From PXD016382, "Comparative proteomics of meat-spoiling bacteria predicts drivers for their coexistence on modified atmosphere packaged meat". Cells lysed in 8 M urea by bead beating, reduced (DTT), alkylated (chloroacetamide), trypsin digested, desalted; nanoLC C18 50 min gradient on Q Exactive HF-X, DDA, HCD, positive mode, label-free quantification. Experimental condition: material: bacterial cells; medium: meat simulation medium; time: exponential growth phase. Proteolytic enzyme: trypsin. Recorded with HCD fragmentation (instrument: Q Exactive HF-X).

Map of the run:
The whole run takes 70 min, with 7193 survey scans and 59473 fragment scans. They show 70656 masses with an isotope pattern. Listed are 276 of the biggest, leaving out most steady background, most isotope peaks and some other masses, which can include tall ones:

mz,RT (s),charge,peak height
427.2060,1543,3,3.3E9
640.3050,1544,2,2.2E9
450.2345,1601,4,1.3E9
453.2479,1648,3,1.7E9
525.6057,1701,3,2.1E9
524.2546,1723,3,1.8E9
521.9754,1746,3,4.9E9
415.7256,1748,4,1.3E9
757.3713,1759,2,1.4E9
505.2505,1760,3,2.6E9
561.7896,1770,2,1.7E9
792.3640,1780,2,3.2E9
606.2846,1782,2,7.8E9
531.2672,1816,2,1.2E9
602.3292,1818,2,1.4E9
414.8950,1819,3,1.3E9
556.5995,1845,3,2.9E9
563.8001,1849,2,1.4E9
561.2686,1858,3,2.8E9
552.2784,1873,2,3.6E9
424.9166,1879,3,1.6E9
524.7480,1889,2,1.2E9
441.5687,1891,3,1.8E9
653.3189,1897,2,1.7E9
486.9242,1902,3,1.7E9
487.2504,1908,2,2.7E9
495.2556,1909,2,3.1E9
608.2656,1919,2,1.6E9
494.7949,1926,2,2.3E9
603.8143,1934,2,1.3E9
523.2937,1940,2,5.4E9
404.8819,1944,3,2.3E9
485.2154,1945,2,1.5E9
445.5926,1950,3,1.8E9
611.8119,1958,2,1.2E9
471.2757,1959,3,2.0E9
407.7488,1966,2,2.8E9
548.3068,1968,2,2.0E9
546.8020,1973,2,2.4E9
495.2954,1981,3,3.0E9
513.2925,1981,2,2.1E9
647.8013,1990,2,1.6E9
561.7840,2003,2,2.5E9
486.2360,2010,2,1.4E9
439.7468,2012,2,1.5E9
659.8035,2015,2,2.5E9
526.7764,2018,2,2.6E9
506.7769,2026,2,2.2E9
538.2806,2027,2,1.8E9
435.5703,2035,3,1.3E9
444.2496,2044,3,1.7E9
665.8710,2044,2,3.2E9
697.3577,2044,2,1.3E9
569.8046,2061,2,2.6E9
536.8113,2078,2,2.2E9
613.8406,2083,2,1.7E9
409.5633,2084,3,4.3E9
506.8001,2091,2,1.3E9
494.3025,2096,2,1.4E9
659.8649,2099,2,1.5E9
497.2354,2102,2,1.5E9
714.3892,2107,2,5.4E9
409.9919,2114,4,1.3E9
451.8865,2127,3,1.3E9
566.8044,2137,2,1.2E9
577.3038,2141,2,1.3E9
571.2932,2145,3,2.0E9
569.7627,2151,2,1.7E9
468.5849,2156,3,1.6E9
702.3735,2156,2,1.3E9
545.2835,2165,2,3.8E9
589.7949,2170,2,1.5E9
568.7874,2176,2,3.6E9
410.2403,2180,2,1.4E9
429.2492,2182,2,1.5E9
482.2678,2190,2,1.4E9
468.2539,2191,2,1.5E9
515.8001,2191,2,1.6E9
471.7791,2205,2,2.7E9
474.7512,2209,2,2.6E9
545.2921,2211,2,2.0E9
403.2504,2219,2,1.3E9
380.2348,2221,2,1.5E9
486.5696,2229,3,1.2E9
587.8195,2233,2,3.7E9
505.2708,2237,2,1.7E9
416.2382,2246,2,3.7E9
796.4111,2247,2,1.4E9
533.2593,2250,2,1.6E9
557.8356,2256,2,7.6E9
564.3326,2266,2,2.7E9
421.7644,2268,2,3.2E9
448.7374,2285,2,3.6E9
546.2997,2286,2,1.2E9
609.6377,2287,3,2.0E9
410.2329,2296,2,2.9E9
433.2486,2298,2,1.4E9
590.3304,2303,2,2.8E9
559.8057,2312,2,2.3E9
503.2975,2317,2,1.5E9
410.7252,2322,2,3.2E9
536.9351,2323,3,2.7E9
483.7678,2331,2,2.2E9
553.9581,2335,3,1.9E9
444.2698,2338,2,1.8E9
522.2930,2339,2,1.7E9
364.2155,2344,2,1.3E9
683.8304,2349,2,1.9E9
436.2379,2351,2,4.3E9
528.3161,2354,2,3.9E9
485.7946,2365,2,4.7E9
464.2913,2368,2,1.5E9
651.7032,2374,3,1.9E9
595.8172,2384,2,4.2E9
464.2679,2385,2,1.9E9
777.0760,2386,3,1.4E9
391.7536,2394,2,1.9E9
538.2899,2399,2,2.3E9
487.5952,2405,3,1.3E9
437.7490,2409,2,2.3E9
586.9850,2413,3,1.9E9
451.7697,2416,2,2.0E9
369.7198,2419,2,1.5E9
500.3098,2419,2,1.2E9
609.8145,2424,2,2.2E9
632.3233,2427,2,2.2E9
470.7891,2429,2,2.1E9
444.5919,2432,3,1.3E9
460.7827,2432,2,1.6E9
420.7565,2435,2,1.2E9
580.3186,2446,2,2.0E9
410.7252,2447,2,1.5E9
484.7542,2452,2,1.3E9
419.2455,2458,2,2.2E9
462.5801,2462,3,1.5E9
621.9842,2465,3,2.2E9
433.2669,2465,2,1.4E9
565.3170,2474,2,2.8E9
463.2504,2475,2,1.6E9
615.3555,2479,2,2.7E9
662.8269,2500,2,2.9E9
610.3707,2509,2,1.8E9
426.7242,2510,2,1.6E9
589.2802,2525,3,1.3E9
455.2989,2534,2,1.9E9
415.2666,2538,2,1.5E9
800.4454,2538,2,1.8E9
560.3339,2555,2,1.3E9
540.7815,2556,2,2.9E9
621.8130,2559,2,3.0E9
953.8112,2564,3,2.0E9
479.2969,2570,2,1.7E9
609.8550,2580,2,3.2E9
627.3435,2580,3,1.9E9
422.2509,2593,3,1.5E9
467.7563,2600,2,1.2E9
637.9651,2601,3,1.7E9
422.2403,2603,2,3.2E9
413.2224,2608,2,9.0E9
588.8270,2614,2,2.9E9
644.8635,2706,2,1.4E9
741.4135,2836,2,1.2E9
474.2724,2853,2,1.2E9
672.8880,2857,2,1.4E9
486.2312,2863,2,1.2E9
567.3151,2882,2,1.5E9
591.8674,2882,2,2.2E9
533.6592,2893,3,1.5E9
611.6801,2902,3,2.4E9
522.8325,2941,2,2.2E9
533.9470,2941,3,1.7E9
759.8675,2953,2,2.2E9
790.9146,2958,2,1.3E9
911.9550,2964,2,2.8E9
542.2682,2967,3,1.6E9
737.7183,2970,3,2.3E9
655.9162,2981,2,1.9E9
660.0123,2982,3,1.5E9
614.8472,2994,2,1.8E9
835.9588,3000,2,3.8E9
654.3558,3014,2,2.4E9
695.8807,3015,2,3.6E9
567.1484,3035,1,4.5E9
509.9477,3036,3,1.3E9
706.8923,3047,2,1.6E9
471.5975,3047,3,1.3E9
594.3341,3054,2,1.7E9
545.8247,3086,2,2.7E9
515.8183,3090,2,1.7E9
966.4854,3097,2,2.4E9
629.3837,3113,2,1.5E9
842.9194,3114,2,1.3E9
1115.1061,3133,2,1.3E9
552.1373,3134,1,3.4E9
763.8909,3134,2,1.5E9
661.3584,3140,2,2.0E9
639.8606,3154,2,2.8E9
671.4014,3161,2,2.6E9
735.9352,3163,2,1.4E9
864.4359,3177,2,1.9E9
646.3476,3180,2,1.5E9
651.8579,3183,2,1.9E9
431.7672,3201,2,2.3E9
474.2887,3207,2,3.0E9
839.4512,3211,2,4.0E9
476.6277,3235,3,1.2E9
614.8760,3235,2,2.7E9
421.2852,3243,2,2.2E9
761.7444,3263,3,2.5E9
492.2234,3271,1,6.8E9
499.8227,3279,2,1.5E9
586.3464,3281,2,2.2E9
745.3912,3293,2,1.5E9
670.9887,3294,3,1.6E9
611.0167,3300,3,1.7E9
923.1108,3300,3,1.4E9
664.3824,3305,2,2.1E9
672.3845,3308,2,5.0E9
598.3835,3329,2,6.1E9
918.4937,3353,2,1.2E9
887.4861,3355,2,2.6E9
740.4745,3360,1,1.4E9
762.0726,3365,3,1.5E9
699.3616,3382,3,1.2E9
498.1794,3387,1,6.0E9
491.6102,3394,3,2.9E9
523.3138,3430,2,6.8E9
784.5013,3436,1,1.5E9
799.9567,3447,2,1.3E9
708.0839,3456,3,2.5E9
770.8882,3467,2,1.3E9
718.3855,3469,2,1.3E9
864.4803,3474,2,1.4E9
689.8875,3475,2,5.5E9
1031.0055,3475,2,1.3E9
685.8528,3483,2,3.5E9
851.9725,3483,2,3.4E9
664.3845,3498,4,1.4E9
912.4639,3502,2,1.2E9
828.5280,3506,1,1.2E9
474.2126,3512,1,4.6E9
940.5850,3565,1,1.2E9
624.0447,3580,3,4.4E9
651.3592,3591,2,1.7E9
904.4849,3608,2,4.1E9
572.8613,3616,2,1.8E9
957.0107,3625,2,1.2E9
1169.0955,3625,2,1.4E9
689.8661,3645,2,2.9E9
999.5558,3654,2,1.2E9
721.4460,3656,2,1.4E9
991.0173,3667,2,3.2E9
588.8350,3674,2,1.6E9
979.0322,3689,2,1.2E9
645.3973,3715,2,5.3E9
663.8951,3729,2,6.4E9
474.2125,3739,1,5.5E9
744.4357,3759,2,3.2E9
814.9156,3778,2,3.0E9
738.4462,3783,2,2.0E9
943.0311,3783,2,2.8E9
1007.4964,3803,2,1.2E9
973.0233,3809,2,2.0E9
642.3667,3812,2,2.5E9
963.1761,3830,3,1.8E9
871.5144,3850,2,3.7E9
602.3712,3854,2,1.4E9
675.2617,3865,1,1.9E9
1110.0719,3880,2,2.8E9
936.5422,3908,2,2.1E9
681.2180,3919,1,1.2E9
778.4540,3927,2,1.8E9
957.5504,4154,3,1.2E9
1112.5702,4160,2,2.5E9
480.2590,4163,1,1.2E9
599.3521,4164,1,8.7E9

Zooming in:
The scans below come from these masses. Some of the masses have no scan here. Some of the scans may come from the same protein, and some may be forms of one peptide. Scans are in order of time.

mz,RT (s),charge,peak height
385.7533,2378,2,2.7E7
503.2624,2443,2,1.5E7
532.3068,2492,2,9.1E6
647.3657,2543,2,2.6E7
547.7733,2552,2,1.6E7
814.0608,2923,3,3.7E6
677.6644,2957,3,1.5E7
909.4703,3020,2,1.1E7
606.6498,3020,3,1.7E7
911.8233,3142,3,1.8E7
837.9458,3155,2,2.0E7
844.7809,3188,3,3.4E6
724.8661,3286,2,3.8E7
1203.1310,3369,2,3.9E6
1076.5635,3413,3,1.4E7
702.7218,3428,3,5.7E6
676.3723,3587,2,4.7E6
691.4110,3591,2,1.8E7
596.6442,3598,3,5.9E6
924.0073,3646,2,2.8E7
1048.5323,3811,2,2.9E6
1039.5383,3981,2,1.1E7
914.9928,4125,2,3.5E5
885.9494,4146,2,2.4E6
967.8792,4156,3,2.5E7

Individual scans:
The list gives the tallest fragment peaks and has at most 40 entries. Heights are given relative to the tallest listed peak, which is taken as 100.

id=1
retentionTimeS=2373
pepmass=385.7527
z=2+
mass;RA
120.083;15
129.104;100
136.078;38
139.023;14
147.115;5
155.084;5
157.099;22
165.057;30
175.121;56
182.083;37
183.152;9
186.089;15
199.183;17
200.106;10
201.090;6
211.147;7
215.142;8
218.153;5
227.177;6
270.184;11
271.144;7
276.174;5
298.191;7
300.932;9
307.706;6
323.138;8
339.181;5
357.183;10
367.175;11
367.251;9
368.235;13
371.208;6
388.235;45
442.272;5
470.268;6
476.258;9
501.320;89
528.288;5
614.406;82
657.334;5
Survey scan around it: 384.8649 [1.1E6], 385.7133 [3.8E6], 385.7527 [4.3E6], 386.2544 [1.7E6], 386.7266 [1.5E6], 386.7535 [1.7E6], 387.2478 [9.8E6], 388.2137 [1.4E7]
Interpretation: GVILNVR 60%
Protein: Elongation factor 4 (lepA, A0A2R7ZZX2), if the peptide is right
Fragment annotation: 129.104 a(2), 157.099 b(2), 175.121 y(1), 199.183 int IL-28, 227.177 int IL, 270.184 b(3), 307.706 y(5)(2+), 371.208 y(3)-17, 388.235 y(3), 501.320 y(4), 614.406 y(5)

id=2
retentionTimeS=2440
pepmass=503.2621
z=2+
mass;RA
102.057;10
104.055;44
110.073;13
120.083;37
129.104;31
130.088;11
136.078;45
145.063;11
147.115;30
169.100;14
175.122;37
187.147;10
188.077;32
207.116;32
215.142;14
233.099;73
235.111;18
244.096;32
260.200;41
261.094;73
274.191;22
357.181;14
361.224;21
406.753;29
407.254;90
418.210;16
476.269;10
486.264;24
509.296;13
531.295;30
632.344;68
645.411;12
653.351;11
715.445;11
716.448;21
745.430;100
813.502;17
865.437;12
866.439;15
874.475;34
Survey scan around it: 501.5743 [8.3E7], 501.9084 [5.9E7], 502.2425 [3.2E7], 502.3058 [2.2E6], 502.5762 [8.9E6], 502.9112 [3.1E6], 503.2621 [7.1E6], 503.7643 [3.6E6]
Interpretation: MELTLNER 99%
Protein: UPF0298 protein MX635_04675 (MX635_04675, A0AAW8R8K3)
Fragment annotation: 102.057 imm(E), 104.055 imm(M), 175.122 y(1), 187.147 int LT-28, 215.142 int LT, 233.099 a(2), 244.096 int NE, 261.094 b(2), 357.181 int LNE, 418.210 y(3), 531.295 y(4), 632.344 y(5), 745.430 y(6), 874.475 y(7)

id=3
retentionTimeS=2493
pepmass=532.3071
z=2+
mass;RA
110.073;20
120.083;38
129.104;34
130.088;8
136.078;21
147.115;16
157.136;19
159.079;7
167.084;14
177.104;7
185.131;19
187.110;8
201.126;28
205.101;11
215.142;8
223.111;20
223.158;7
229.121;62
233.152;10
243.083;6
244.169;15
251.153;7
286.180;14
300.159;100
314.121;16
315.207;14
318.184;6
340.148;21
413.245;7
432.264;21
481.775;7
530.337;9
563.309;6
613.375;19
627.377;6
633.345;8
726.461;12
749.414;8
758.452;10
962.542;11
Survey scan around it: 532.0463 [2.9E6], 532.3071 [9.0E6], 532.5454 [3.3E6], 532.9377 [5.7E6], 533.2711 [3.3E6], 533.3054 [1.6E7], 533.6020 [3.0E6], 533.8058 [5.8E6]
Interpretation: FGLIHYVSK 98%
Protein: UPF0298 protein MX635_04675 (MX635_04675, A0AAW8R8K3)
Fragment annotation: 110.073 imm(H), 120.083 imm(F), 130.088 y(1)-17, 136.078 imm(Y), 147.115 y(1), 177.104 a(2), 205.101 b(2), 315.207 y(3)-18, 318.184 b(3), 633.345 y(5)

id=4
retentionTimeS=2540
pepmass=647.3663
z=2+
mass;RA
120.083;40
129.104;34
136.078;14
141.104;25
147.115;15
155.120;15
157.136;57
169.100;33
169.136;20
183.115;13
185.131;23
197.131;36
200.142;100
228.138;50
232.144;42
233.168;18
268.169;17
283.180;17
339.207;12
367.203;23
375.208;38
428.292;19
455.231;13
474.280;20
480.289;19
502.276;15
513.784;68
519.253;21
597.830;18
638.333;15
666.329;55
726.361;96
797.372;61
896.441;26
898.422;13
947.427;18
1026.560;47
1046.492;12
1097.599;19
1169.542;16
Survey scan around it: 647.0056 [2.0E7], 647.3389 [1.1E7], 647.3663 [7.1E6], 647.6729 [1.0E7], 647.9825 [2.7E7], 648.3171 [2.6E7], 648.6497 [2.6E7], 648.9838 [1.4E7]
Interpretation: VPAPTGDLDAPLK 90%
Protein: Elongation factor 4 (lepA, A0A2R7ZZX2)
Fragment annotation: 129.104 y(1)-18, 147.115 y(1), 169.136 a(2), 197.131 b(2), 268.169 b(3), 367.203 int PAPT, 428.292 y(4), 513.784 y(10)(2+), 597.830 y(12)(2+), 1026.560 y(10), 1097.599 y(11)
Likely also present: NIFIPGKGDVMEYKDGR/3 at m/z 647.01, with 228.138 b(2), 232.144 y(2), 375.208 b(3), 638.333 y(5), 898.422 y(7), 1169.542 y(10)

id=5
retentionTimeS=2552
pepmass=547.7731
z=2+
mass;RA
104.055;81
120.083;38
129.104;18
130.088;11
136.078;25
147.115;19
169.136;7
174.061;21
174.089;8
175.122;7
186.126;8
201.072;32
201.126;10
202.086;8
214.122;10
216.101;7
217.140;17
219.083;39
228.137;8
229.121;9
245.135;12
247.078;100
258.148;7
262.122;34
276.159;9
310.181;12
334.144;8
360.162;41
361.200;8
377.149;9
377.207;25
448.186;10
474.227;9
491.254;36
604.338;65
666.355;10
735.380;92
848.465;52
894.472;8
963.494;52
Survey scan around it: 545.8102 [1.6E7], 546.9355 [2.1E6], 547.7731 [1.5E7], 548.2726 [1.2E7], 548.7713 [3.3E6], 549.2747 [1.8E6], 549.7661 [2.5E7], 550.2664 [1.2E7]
Interpretation: MDIMLNTEK 99%
Protein: Elongation factor 4 (lepA, A0A2R7ZZX2)
Fragment annotation: 104.055 imm(M), 129.104 y(1)-18, 130.088 y(1)-17, 147.115 y(1), 201.126 int DI-28, 216.101 int NT, 217.140 int IM-28, 219.083 a(2), 228.137 int LN, 229.121 int DI, 245.135 int IM, 247.078 b(2), 258.148 y(2)-18, 276.159 y(2), 360.162 b(3), 377.207 y(3), 474.227 y(4)-17, 491.254 y(4), 604.338 y(5), 735.380 y(6), 848.465 y(7), 963.494 y(8)

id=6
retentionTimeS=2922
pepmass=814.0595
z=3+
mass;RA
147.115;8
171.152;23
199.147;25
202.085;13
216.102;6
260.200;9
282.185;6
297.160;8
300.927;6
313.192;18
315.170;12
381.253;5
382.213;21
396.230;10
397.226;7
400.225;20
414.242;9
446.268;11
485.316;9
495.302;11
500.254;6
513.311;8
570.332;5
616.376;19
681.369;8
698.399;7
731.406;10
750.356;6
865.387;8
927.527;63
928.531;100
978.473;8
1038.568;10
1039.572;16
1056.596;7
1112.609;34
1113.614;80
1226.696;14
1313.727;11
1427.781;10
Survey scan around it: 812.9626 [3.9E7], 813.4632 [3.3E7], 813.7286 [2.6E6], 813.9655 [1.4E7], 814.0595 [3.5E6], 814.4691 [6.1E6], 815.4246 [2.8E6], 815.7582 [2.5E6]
Interpretation: TNTVADRDM[Oxidation]QAQLLDSMDLER with an M+2 precursor 45%
Protein: Elongation factor 4 (lepA, A0A2R7ZZX2), if the peptide is right
Fragment annotation: 216.102 b(2), 400.225 y(3)-17, 750.356 y(6), 865.387 y(7), 978.473 y(8)

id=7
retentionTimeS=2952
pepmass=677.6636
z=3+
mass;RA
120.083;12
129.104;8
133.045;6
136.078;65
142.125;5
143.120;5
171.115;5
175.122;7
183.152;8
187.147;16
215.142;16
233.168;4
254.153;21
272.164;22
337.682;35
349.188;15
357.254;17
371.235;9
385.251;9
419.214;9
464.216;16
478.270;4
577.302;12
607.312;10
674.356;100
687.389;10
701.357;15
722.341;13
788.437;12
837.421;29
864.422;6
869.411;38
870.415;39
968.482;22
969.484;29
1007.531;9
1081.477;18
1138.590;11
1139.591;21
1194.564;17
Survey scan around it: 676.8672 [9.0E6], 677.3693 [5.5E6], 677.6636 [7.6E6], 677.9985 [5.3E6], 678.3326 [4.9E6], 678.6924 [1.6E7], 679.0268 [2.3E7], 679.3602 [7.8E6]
Interpretation: KMNPMVYC[Carbamidomethyl]GLYPIDSSR 99%
Protein: Elongation factor 4 (lepA, A0A2R7ZZX2)
Fragment annotation: 133.045 imm(C(cam)), 136.078 imm(Y), 143.120 int GL-28, 171.115 int GL, 175.122 y(1), 337.682 y(6)(2+), 349.188 y(3), 419.214 y(7)(2+), 464.216 y(4), 577.302 y(5), 674.356 y(6), 701.357 b(6), 837.421 y(7), 864.422 b(7), 1007.531 y(9), 1081.477 b(9), 1194.564 b(10)
Likely also present: LTGLVFDETTTR/2 at m/z 676.87, with 215.142 b(2), 272.164 b(3), 385.251 b(4), 478.270 y(4), 607.312 y(5), 722.341 y(6), 869.411 y(7), 968.482 y(8), 1138.590 y(10)

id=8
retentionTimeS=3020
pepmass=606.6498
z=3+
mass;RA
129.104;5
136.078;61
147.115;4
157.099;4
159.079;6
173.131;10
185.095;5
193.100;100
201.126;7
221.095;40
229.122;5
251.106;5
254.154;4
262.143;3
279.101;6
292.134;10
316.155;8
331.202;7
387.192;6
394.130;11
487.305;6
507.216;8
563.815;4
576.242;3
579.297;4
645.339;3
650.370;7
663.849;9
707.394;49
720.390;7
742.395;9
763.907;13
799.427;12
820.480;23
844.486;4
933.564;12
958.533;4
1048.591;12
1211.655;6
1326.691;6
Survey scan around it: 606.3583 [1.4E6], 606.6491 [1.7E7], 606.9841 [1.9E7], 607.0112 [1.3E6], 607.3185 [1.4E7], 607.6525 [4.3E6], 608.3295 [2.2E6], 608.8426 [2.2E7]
Interpretation: GYASLDYDLIGYRPSK 99%
Protein: Elongation factor 4 (lepA, A0A2R7ZZX2)
Fragment annotation: 129.104 y(1)-18, 136.078 imm(Y), 147.115 y(1), 157.099 y(3)-18(2+), 159.079 int AS, 173.131 int SL-28, 185.095 int PS, 193.100 a(2), 201.126 int SL, 221.095 b(2), 229.122 int LD, 251.106 int DY-28, 279.101 int DY, 292.134 b(3), 316.155 int SLD, 331.202 y(3), 387.192 int ASLD, 394.130 int DYD, 487.305 y(4), 507.216 int LDYD, 650.370 y(5), 663.849 y(11)(2+), 707.394 y(6), 720.390 y(12)(2+), 763.907 y(13)(2+), 799.427 y(14)(2+), 820.480 y(7), 933.564 y(8), 1048.591 y(9), 1211.655 y(10), 1326.691 y(11)

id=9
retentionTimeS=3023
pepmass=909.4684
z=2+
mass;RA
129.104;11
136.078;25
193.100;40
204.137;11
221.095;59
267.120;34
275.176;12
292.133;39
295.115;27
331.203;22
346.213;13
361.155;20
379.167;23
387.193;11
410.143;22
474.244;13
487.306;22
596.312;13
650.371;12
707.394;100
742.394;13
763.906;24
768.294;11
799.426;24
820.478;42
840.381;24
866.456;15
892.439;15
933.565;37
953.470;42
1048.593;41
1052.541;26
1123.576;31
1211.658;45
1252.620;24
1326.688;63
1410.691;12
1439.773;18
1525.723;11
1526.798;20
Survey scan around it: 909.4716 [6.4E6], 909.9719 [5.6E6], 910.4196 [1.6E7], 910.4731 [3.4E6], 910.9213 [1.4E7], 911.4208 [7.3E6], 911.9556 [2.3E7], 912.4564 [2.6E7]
Same neutral mass as scan 8, in a different charge state and at about the same time. The peaks in common include scan 8's y(6), y(7), y(8), y(9), y(10), y(11), y(13)(2+) and y(14)(2+).
Interpretation: GYASLDYDLIGYRPSK 99%
Protein: Elongation factor 4 (lepA, A0A2R7ZZX2)
Fragment annotation: 129.104 y(1)-18, 136.078 imm(Y), 193.100 a(2), 221.095 b(2), 292.133 b(3), 331.203 y(3), 361.155 b(4)-18, 379.167 b(4), 387.193 int ASLD, 474.244 b(5)-18, 487.306 y(4), 650.371 y(5), 707.394 y(6), 763.906 y(13)(2+), 799.426 y(14)(2+), 820.478 y(7), 933.565 y(8), 1048.593 y(9), 1211.658 y(10), 1326.688 y(11), 1439.773 y(12), 1526.798 y(13)
Likely also present: M[Oxidation]FDSAEAVIEDSYAAGK/2 at m/z 910.42, with 204.137 y(2), 275.176 y(3), 295.115 b(2), 346.213 y(4), 410.143 b(3), 596.312 y(6), 768.294 b(7), 840.381 y(8), 953.470 y(9), 1052.541 y(10), 1123.576 y(11), 1252.620 y(12), 1410.691 y(14), 1525.723 y(15)

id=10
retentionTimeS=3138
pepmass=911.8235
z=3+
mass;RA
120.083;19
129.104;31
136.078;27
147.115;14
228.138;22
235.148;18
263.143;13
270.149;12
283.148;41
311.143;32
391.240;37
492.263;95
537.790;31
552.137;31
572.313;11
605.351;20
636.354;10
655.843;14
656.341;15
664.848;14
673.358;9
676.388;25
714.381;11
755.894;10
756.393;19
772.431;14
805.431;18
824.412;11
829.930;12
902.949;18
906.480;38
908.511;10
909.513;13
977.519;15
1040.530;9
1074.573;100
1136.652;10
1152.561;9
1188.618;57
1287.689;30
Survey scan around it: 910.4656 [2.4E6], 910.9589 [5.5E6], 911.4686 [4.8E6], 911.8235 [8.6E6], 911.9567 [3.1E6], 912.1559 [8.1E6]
Interpretation: TVKDTQVGDTITSVVNPATEALPGYR with an M+1 precursor 90%
Protein: Elongation factor 4 (lepA, A0A2R7ZZX2)
Fragment annotation: 136.078 imm(Y), 228.138 int QV, 270.149 int PAT, 492.263 y(4), 537.790 y(10)(2+), 605.351 y(5), 664.848 b(13)-18(2+), 673.358 b(6), 676.388 y(6), 714.381 b(14)-18(2+), 772.431 b(7), 805.431 y(7), 906.480 y(8), 977.519 y(9), 1074.573 y(10), 1188.618 y(11), 1287.689 y(12)

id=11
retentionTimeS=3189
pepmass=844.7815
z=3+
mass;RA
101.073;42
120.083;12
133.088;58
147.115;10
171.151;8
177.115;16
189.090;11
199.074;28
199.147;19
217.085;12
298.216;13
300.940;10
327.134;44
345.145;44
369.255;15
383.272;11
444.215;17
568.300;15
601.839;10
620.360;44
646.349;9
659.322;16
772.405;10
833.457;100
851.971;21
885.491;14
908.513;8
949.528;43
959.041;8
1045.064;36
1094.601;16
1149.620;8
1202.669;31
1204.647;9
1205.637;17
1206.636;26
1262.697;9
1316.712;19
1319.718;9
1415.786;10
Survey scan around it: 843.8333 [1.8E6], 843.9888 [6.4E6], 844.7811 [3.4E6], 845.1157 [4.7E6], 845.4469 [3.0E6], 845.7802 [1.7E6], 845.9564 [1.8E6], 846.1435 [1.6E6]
Interpretation: DTQVGDTITSVVNPATEALPGYRK 90%
Protein: Elongation factor 4 (lepA, A0A2R7ZZX2)
Fragment annotation: 101.073 imm(Q), 147.115 y(1), 171.151 int VV-28, 189.090 a(2), 199.074 b(2)-18, 199.147 int VV, 217.085 b(2), 327.134 b(3)-18, 345.145 b(3), 444.215 b(4), 601.839 y(11)(2+), 620.360 y(5), 851.971 y(16)(2+), 908.513 y(17)(2+), 959.041 y(18)(2+), 1045.064 y(20)(2+), 1094.601 y(21)(2+), 1149.620 y(22)-18(2+), 1202.669 y(11), 1316.712 y(12), 1415.786 y(13)

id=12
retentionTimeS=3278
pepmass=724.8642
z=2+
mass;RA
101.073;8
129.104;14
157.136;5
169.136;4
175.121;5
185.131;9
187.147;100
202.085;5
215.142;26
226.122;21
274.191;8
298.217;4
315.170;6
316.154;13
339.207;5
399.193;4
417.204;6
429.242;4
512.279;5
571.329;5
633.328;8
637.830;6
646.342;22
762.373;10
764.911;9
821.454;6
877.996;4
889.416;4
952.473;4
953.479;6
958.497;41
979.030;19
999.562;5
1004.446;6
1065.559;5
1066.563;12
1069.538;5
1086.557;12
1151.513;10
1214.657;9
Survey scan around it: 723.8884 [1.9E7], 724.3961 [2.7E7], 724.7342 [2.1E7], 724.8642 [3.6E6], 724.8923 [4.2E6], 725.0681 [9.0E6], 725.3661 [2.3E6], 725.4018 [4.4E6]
Interpretation: ALIFDSVYDSYR 90%
Protein: Elongation factor 4 (lepA, A0A2R7ZZX2)
Fragment annotation: 157.136 a(2), 175.121 y(1), 185.131 b(2), 298.217 b(3), 889.416 y(7), 1004.446 y(8), 1151.513 y(9)
Likely also present: TLSDLISNLKQPVETEEVR/3 at m/z 724.40, with 215.142 b(2), 274.191 y(2), 417.204 b(4), 633.328 y(5), 762.373 y(6), 958.497 y(8), 1086.557 y(9), 1214.657 y(10)

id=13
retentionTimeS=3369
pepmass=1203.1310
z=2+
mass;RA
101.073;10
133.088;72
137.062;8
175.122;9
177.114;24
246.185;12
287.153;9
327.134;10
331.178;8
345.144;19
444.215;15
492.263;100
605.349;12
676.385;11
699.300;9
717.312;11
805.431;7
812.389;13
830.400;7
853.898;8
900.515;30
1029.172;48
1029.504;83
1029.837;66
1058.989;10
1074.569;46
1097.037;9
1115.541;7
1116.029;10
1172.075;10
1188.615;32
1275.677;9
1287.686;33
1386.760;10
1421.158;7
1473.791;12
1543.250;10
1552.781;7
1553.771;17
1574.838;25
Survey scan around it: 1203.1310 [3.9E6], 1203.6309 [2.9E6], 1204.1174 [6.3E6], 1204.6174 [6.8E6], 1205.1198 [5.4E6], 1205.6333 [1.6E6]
Interpretation: DTQVGDTITSVVNPATEALPGYR with an M+1 precursor 90%
Protein: Elongation factor 4 (lepA, A0A2R7ZZX2)
Fragment annotation: 101.073 imm(Q), 175.122 y(1), 327.134 b(3)-18, 345.144 b(3), 444.215 b(4), 492.263 y(4), 605.349 y(5), 676.385 y(6), 699.300 b(7)-18, 717.312 b(7), 805.431 y(7), 812.389 b(8)-18, 830.400 b(8), 1074.569 y(10), 1188.615 y(11), 1287.686 y(12), 1386.760 y(13), 1473.791 y(14), 1574.838 y(15)

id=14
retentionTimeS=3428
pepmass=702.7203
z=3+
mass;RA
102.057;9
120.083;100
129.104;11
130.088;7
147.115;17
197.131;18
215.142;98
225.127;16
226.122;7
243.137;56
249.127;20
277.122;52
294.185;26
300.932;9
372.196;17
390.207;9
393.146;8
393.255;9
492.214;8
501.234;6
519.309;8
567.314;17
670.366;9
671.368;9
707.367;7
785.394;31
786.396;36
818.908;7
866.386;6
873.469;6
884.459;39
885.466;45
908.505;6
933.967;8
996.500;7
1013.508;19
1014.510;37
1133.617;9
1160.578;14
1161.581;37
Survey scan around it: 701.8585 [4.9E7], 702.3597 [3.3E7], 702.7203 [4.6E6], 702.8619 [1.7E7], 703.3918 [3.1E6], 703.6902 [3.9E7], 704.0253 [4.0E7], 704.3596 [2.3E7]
Interpretation: unknown

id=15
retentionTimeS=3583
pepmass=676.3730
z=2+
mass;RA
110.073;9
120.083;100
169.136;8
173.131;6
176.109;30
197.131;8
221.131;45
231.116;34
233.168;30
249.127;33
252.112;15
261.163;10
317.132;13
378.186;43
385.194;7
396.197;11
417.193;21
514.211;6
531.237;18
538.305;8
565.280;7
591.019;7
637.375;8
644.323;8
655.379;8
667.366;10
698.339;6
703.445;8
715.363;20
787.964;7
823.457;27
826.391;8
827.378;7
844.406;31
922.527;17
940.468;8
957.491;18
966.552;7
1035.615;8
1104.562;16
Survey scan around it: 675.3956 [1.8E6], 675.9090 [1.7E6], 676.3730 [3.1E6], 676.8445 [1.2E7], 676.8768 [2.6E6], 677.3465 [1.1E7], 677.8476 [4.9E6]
Interpretation: QGMIVWVYSLR 99%
Protein: UPF0298 protein MX635_04675 (MX635_04675, A0AAW8R8K3)
Fragment annotation: 317.132 b(3), 538.305 y(4), 637.375 y(5), 667.366 prec-18(2+), 698.339 b(6)-17, 715.363 b(6), 823.457 y(6), 922.527 y(7), 1035.615 y(8)
Likely also present: FTFIEAINHNF/2 at m/z 676.85, with 249.127 b(2), 396.197 b(3), 417.193 y(3), 531.237 y(4), 644.323 y(5), 844.406 y(7), 957.491 y(8), 1104.562 y(9)

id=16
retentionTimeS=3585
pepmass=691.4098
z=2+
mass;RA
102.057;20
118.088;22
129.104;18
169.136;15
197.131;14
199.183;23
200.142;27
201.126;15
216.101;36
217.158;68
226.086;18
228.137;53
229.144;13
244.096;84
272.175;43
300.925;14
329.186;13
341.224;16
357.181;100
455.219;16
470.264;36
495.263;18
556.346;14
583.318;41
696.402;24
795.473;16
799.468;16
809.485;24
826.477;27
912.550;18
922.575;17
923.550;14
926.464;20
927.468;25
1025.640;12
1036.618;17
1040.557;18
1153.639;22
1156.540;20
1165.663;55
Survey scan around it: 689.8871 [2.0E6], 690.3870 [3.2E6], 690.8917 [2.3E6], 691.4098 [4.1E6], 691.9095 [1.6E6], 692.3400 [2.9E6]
Interpretation: NELLLKDPLEVV 99%
Protein: UPF0298 protein MX635_04675 (MX635_04675, A0AAW8R8K3)
Fragment annotation: 102.057 imm(E), 118.088 y(1), 216.101 a(2), 217.158 y(2), 226.086 b(2)-18, 244.096 b(2), 329.186 a(3), 357.181 b(3), 455.219 int DPLE, 470.264 b(4), 556.346 y(5), 799.468 y(7), 826.477 b(7), 912.550 y(8), 1025.640 y(9), 1036.618 b(9), 1165.663 b(10)

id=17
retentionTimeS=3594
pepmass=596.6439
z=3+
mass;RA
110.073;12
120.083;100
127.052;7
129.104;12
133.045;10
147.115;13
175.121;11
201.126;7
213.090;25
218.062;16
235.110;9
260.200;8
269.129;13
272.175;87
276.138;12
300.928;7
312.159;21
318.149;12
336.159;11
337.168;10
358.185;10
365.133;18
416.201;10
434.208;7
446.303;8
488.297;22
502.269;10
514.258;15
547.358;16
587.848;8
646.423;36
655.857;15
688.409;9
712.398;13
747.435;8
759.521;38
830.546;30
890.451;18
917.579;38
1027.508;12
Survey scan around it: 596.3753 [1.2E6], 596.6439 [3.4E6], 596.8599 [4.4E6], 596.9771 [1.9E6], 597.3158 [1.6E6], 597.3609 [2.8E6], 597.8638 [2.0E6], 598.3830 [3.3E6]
Interpretation: C[Carbamidomethyl]GFLGLLHMDVIQER 90%
Protein: Elongation factor 4 (lepA, A0A2R7ZZX2)
Fragment annotation: 110.073 imm(H), 120.083 imm(F), 133.045 a(1), 175.121 y(1), 218.062 b(2), 365.133 b(3), 514.258 y(8)(2+), 655.857 y(11)(2+), 712.398 y(12)(2+), 890.451 y(7), 1027.508 y(8)

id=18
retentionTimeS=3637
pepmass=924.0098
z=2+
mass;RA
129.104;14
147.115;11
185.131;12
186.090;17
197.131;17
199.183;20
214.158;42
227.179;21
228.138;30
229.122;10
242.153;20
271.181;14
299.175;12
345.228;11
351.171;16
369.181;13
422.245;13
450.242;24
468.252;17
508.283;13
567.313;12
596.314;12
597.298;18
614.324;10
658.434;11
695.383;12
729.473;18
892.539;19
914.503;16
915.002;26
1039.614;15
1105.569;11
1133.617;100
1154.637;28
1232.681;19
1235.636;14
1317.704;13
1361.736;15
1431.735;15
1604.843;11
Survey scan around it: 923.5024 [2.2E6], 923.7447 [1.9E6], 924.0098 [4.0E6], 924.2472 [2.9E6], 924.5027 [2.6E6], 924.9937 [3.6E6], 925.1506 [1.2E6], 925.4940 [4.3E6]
Interpretation: QIGSVEVPQEAFMAVLK with an M+1 precursor 90%
Protein: Elongation factor 4 (lepA, A0A2R7ZZX2)
Fragment annotation: 129.104 y(1)-18, 147.115 y(1), 197.131 int VP, 214.158 a(2), 229.122 int VE, 242.153 b(2), 271.181 a(3), 299.175 b(3), 369.181 b(4)-17, 468.252 b(5)-17, 567.313 y(10)(2+), 596.314 b(6)-18, 597.298 b(6)-17, 614.324 b(6), 695.383 b(7)-18, 914.503 prec-18(2+), 915.002 prec-18(2+) M+1, 1133.617 y(10), 1232.681 y(11), 1361.736 y(12), 1604.843 y(15)

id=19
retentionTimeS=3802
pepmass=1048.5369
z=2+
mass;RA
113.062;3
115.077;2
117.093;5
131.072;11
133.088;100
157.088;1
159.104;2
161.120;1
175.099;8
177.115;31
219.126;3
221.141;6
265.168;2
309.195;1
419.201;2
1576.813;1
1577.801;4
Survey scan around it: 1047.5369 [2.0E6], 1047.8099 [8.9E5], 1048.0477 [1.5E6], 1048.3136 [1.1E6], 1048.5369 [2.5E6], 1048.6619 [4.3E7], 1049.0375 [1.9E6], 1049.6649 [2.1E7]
Interpretation: no peptide assigned

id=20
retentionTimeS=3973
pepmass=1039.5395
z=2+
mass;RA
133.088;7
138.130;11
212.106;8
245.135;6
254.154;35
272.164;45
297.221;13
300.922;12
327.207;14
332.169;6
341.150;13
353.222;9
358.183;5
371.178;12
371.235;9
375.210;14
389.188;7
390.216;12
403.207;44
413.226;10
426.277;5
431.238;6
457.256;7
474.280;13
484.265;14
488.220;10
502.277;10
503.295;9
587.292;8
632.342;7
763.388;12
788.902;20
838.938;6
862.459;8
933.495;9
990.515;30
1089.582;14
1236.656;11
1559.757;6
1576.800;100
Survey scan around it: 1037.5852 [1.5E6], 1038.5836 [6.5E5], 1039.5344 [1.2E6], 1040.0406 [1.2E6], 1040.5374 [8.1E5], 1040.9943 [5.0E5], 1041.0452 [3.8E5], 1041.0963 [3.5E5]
Interpretation: ASIMVPNEFVGAVMEISQR 99%
Protein: Elongation factor 4 (lepA, A0A2R7ZZX2)
Fragment annotation: 212.106 int PN, 245.135 int IM, 254.154 b(3)-18, 272.164 b(3), 327.207 int VGAV, 332.169 int SIM, 341.150 int PNE, 375.210 a(4), 390.216 y(3), 403.207 b(4), 431.238 int SIMV, 474.280 a(5), 484.265 b(5)-18, 488.220 int PNEF, 502.277 b(5), 587.292 int PNEFV, 632.342 y(5), 763.388 y(6), 788.902 y(14)(2+), 862.459 y(7), 933.495 y(8), 990.515 y(9), 1089.582 y(10), 1236.656 y(11), 1576.800 y(14)

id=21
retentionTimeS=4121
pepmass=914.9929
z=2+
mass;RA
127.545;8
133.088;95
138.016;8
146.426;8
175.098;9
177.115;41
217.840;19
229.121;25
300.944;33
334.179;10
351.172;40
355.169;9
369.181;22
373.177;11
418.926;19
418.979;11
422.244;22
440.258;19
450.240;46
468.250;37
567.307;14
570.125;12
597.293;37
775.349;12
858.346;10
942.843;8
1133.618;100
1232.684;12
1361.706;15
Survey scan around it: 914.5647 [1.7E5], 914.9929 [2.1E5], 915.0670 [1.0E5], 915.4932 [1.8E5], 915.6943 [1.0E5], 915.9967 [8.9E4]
Interpretation: [Gln->pyro-Glu]-QIGSVEVPQEAFMAVLK 90%
Protein: Elongation factor 4 (lepA, A0A2R7ZZX2)
Fragment annotation: 229.121 int VE, 351.172 b(4)-18, 369.181 b(4), 373.177 int GSVE, 440.258 a(5), 450.240 b(5)-18, 468.250 b(5), 567.307 y(10)(2+), 597.293 b(6), 1133.618 y(10), 1232.684 y(11)

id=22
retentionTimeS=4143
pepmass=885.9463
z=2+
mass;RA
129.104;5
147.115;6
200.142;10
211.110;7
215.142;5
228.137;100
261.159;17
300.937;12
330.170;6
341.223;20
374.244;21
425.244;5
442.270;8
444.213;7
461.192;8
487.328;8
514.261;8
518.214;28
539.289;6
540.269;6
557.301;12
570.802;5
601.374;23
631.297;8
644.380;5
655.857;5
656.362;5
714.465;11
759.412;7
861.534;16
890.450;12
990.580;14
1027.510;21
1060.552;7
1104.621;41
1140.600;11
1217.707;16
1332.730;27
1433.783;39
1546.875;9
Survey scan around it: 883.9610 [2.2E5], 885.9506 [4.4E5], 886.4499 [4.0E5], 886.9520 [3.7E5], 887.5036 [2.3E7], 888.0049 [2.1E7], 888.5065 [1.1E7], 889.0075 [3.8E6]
Relative to scan 17, the neutral mass is about 17.03 Da lighter. The peaks in common include that scan's y(7), y(8), y(8)(2+) and y(11)(2+).
Interpretation: C[Pyro-carbamidomethyl]GFLGLLHMDVIQER 70%
Protein: Elongation factor 4 (lepA, A0A2R7ZZX2), if the peptide is right
Fragment annotation: 341.223 int VIQ, 461.192 b(4), 514.261 y(8)(2+), 518.214 b(5), 570.802 y(9)(2+), 631.297 b(6), 644.380 y(5), 655.857 y(11)(2+), 656.362 y(11)(2+) M+1, 759.412 y(6), 890.450 y(7), 1027.510 y(8), 1140.600 y(9)

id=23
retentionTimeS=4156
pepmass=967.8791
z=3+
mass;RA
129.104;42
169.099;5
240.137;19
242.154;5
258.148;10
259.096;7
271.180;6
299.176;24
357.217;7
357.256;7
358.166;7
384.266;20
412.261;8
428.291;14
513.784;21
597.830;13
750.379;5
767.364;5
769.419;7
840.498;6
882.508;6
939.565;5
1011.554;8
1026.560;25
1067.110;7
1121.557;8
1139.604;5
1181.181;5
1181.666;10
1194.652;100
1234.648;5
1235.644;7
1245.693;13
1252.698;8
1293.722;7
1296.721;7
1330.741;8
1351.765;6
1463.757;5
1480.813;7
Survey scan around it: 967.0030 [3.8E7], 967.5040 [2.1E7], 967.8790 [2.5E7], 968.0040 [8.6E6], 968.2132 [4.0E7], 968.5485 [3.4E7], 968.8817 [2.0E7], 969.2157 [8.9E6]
Against scan 4, this peptide measures about 1607.90 Da heavier. Recurring here: scan 4's y(4), y(10), y(10)(2+) and y(12)(2+).
Interpretation: AGIGIEDILEQIVEKVPAPTGDLDAPLK 99%
Protein: Elongation factor 4 (lepA, A0A2R7ZZX2)
Fragment annotation: 129.104 y(1)-18, 169.099 int PA, 240.137 int EK-18, 242.154 b(3), 258.148 int EK, 271.180 a(4), 299.176 b(4), 357.217 int VEK, 357.256 y(3), 358.166 int IED, 384.266 a(5), 412.261 b(5), 428.291 y(4), 513.784 y(10)(2+), 597.830 y(12)(2+), 769.419 b(8), 882.508 b(9), 1011.554 b(10), 1026.560 y(10), 1067.110 y(20)(2+), 1139.604 b(11), 1194.652 y(12), 1245.693 y(23)(2+), 1252.698 b(12), 1293.722 y(13), 1330.741 y(25)(2+), 1351.765 b(13), 1480.813 b(14)

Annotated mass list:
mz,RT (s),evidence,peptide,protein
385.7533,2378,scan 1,GVILNVR (uncertain),"lepA, if the peptide is right"
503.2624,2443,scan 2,MELTLNER,UPF0298 protein MX635_04675 (A0AAW8R8K3)
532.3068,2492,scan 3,FGLIHYVSK,UPF0298 protein MX635_04675 (A0AAW8R8K3)
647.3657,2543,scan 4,VPAPTGDLDAPLK,lepA
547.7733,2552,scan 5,MDIMLNTEK,lepA
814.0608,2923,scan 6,TNTVADRDM[Oxidation]QAQLLDSMDLER with an M+2 precursor (only a guess),"lepA, if the peptide is right"
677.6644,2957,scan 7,KMNPMVYC[Carbamidomethyl]GLYPIDSSR,lepA
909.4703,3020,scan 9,GYASLDYDLIGYRPSK,lepA
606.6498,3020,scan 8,GYASLDYDLIGYRPSK,lepA
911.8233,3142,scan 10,TVKDTQVGDTITSVVNPATEALPGYR with an M+1 precursor,lepA
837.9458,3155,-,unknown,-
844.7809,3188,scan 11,DTQVGDTITSVVNPATEALPGYRK,lepA
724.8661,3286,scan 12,ALIFDSVYDSYR,lepA
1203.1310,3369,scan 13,DTQVGDTITSVVNPATEALPGYR with an M+1 precursor,lepA
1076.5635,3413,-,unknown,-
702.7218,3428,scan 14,unknown,-
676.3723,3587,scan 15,QGMIVWVYSLR,UPF0298 protein MX635_04675 (A0AAW8R8K3)
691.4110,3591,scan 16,NELLLKDPLEVV,UPF0298 protein MX635_04675 (A0AAW8R8K3)
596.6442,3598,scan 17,C[Carbamidomethyl]GFLGLLHMDVIQER,lepA
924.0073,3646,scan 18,QIGSVEVPQEAFMAVLK with an M+1 precursor,lepA
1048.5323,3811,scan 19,unknown,-
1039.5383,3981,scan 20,ASIMVPNEFVGAVMEISQR,lepA
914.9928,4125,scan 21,[Gln->pyro-Glu]-QIGSVEVPQEAFMAVLK,lepA
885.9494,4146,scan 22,C[Pyro-carbamidomethyl]GFLGLLHMDVIQER (uncertain),"lepA, if the peptide is right"
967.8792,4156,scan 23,AGIGIEDILEQIVEKVPAPTGDLDAPLK,lepA

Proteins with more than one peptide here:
- Scans 2, 3, 15 and 16: 4 peptides of UPF0298 protein MX635_04675 (MX635_04675, A0AAW8R8K3). These scans cover residues 1-19, 27-35 and 103-114 of its 115 residues.
- Scans 4, 5, 7, 8, 9, 10, 11, 12, 13, 17, 18, 20, 21 and 23: 12 peptides of Elongation factor 4 (lepA, A0A2R7ZZX2). These scans cover residues 174-213, 273-315, 349-363, 415-433, 474-489, 493-501 and 587-603 of its 611 residues. Scans 1, 6 and 22 may belong here too.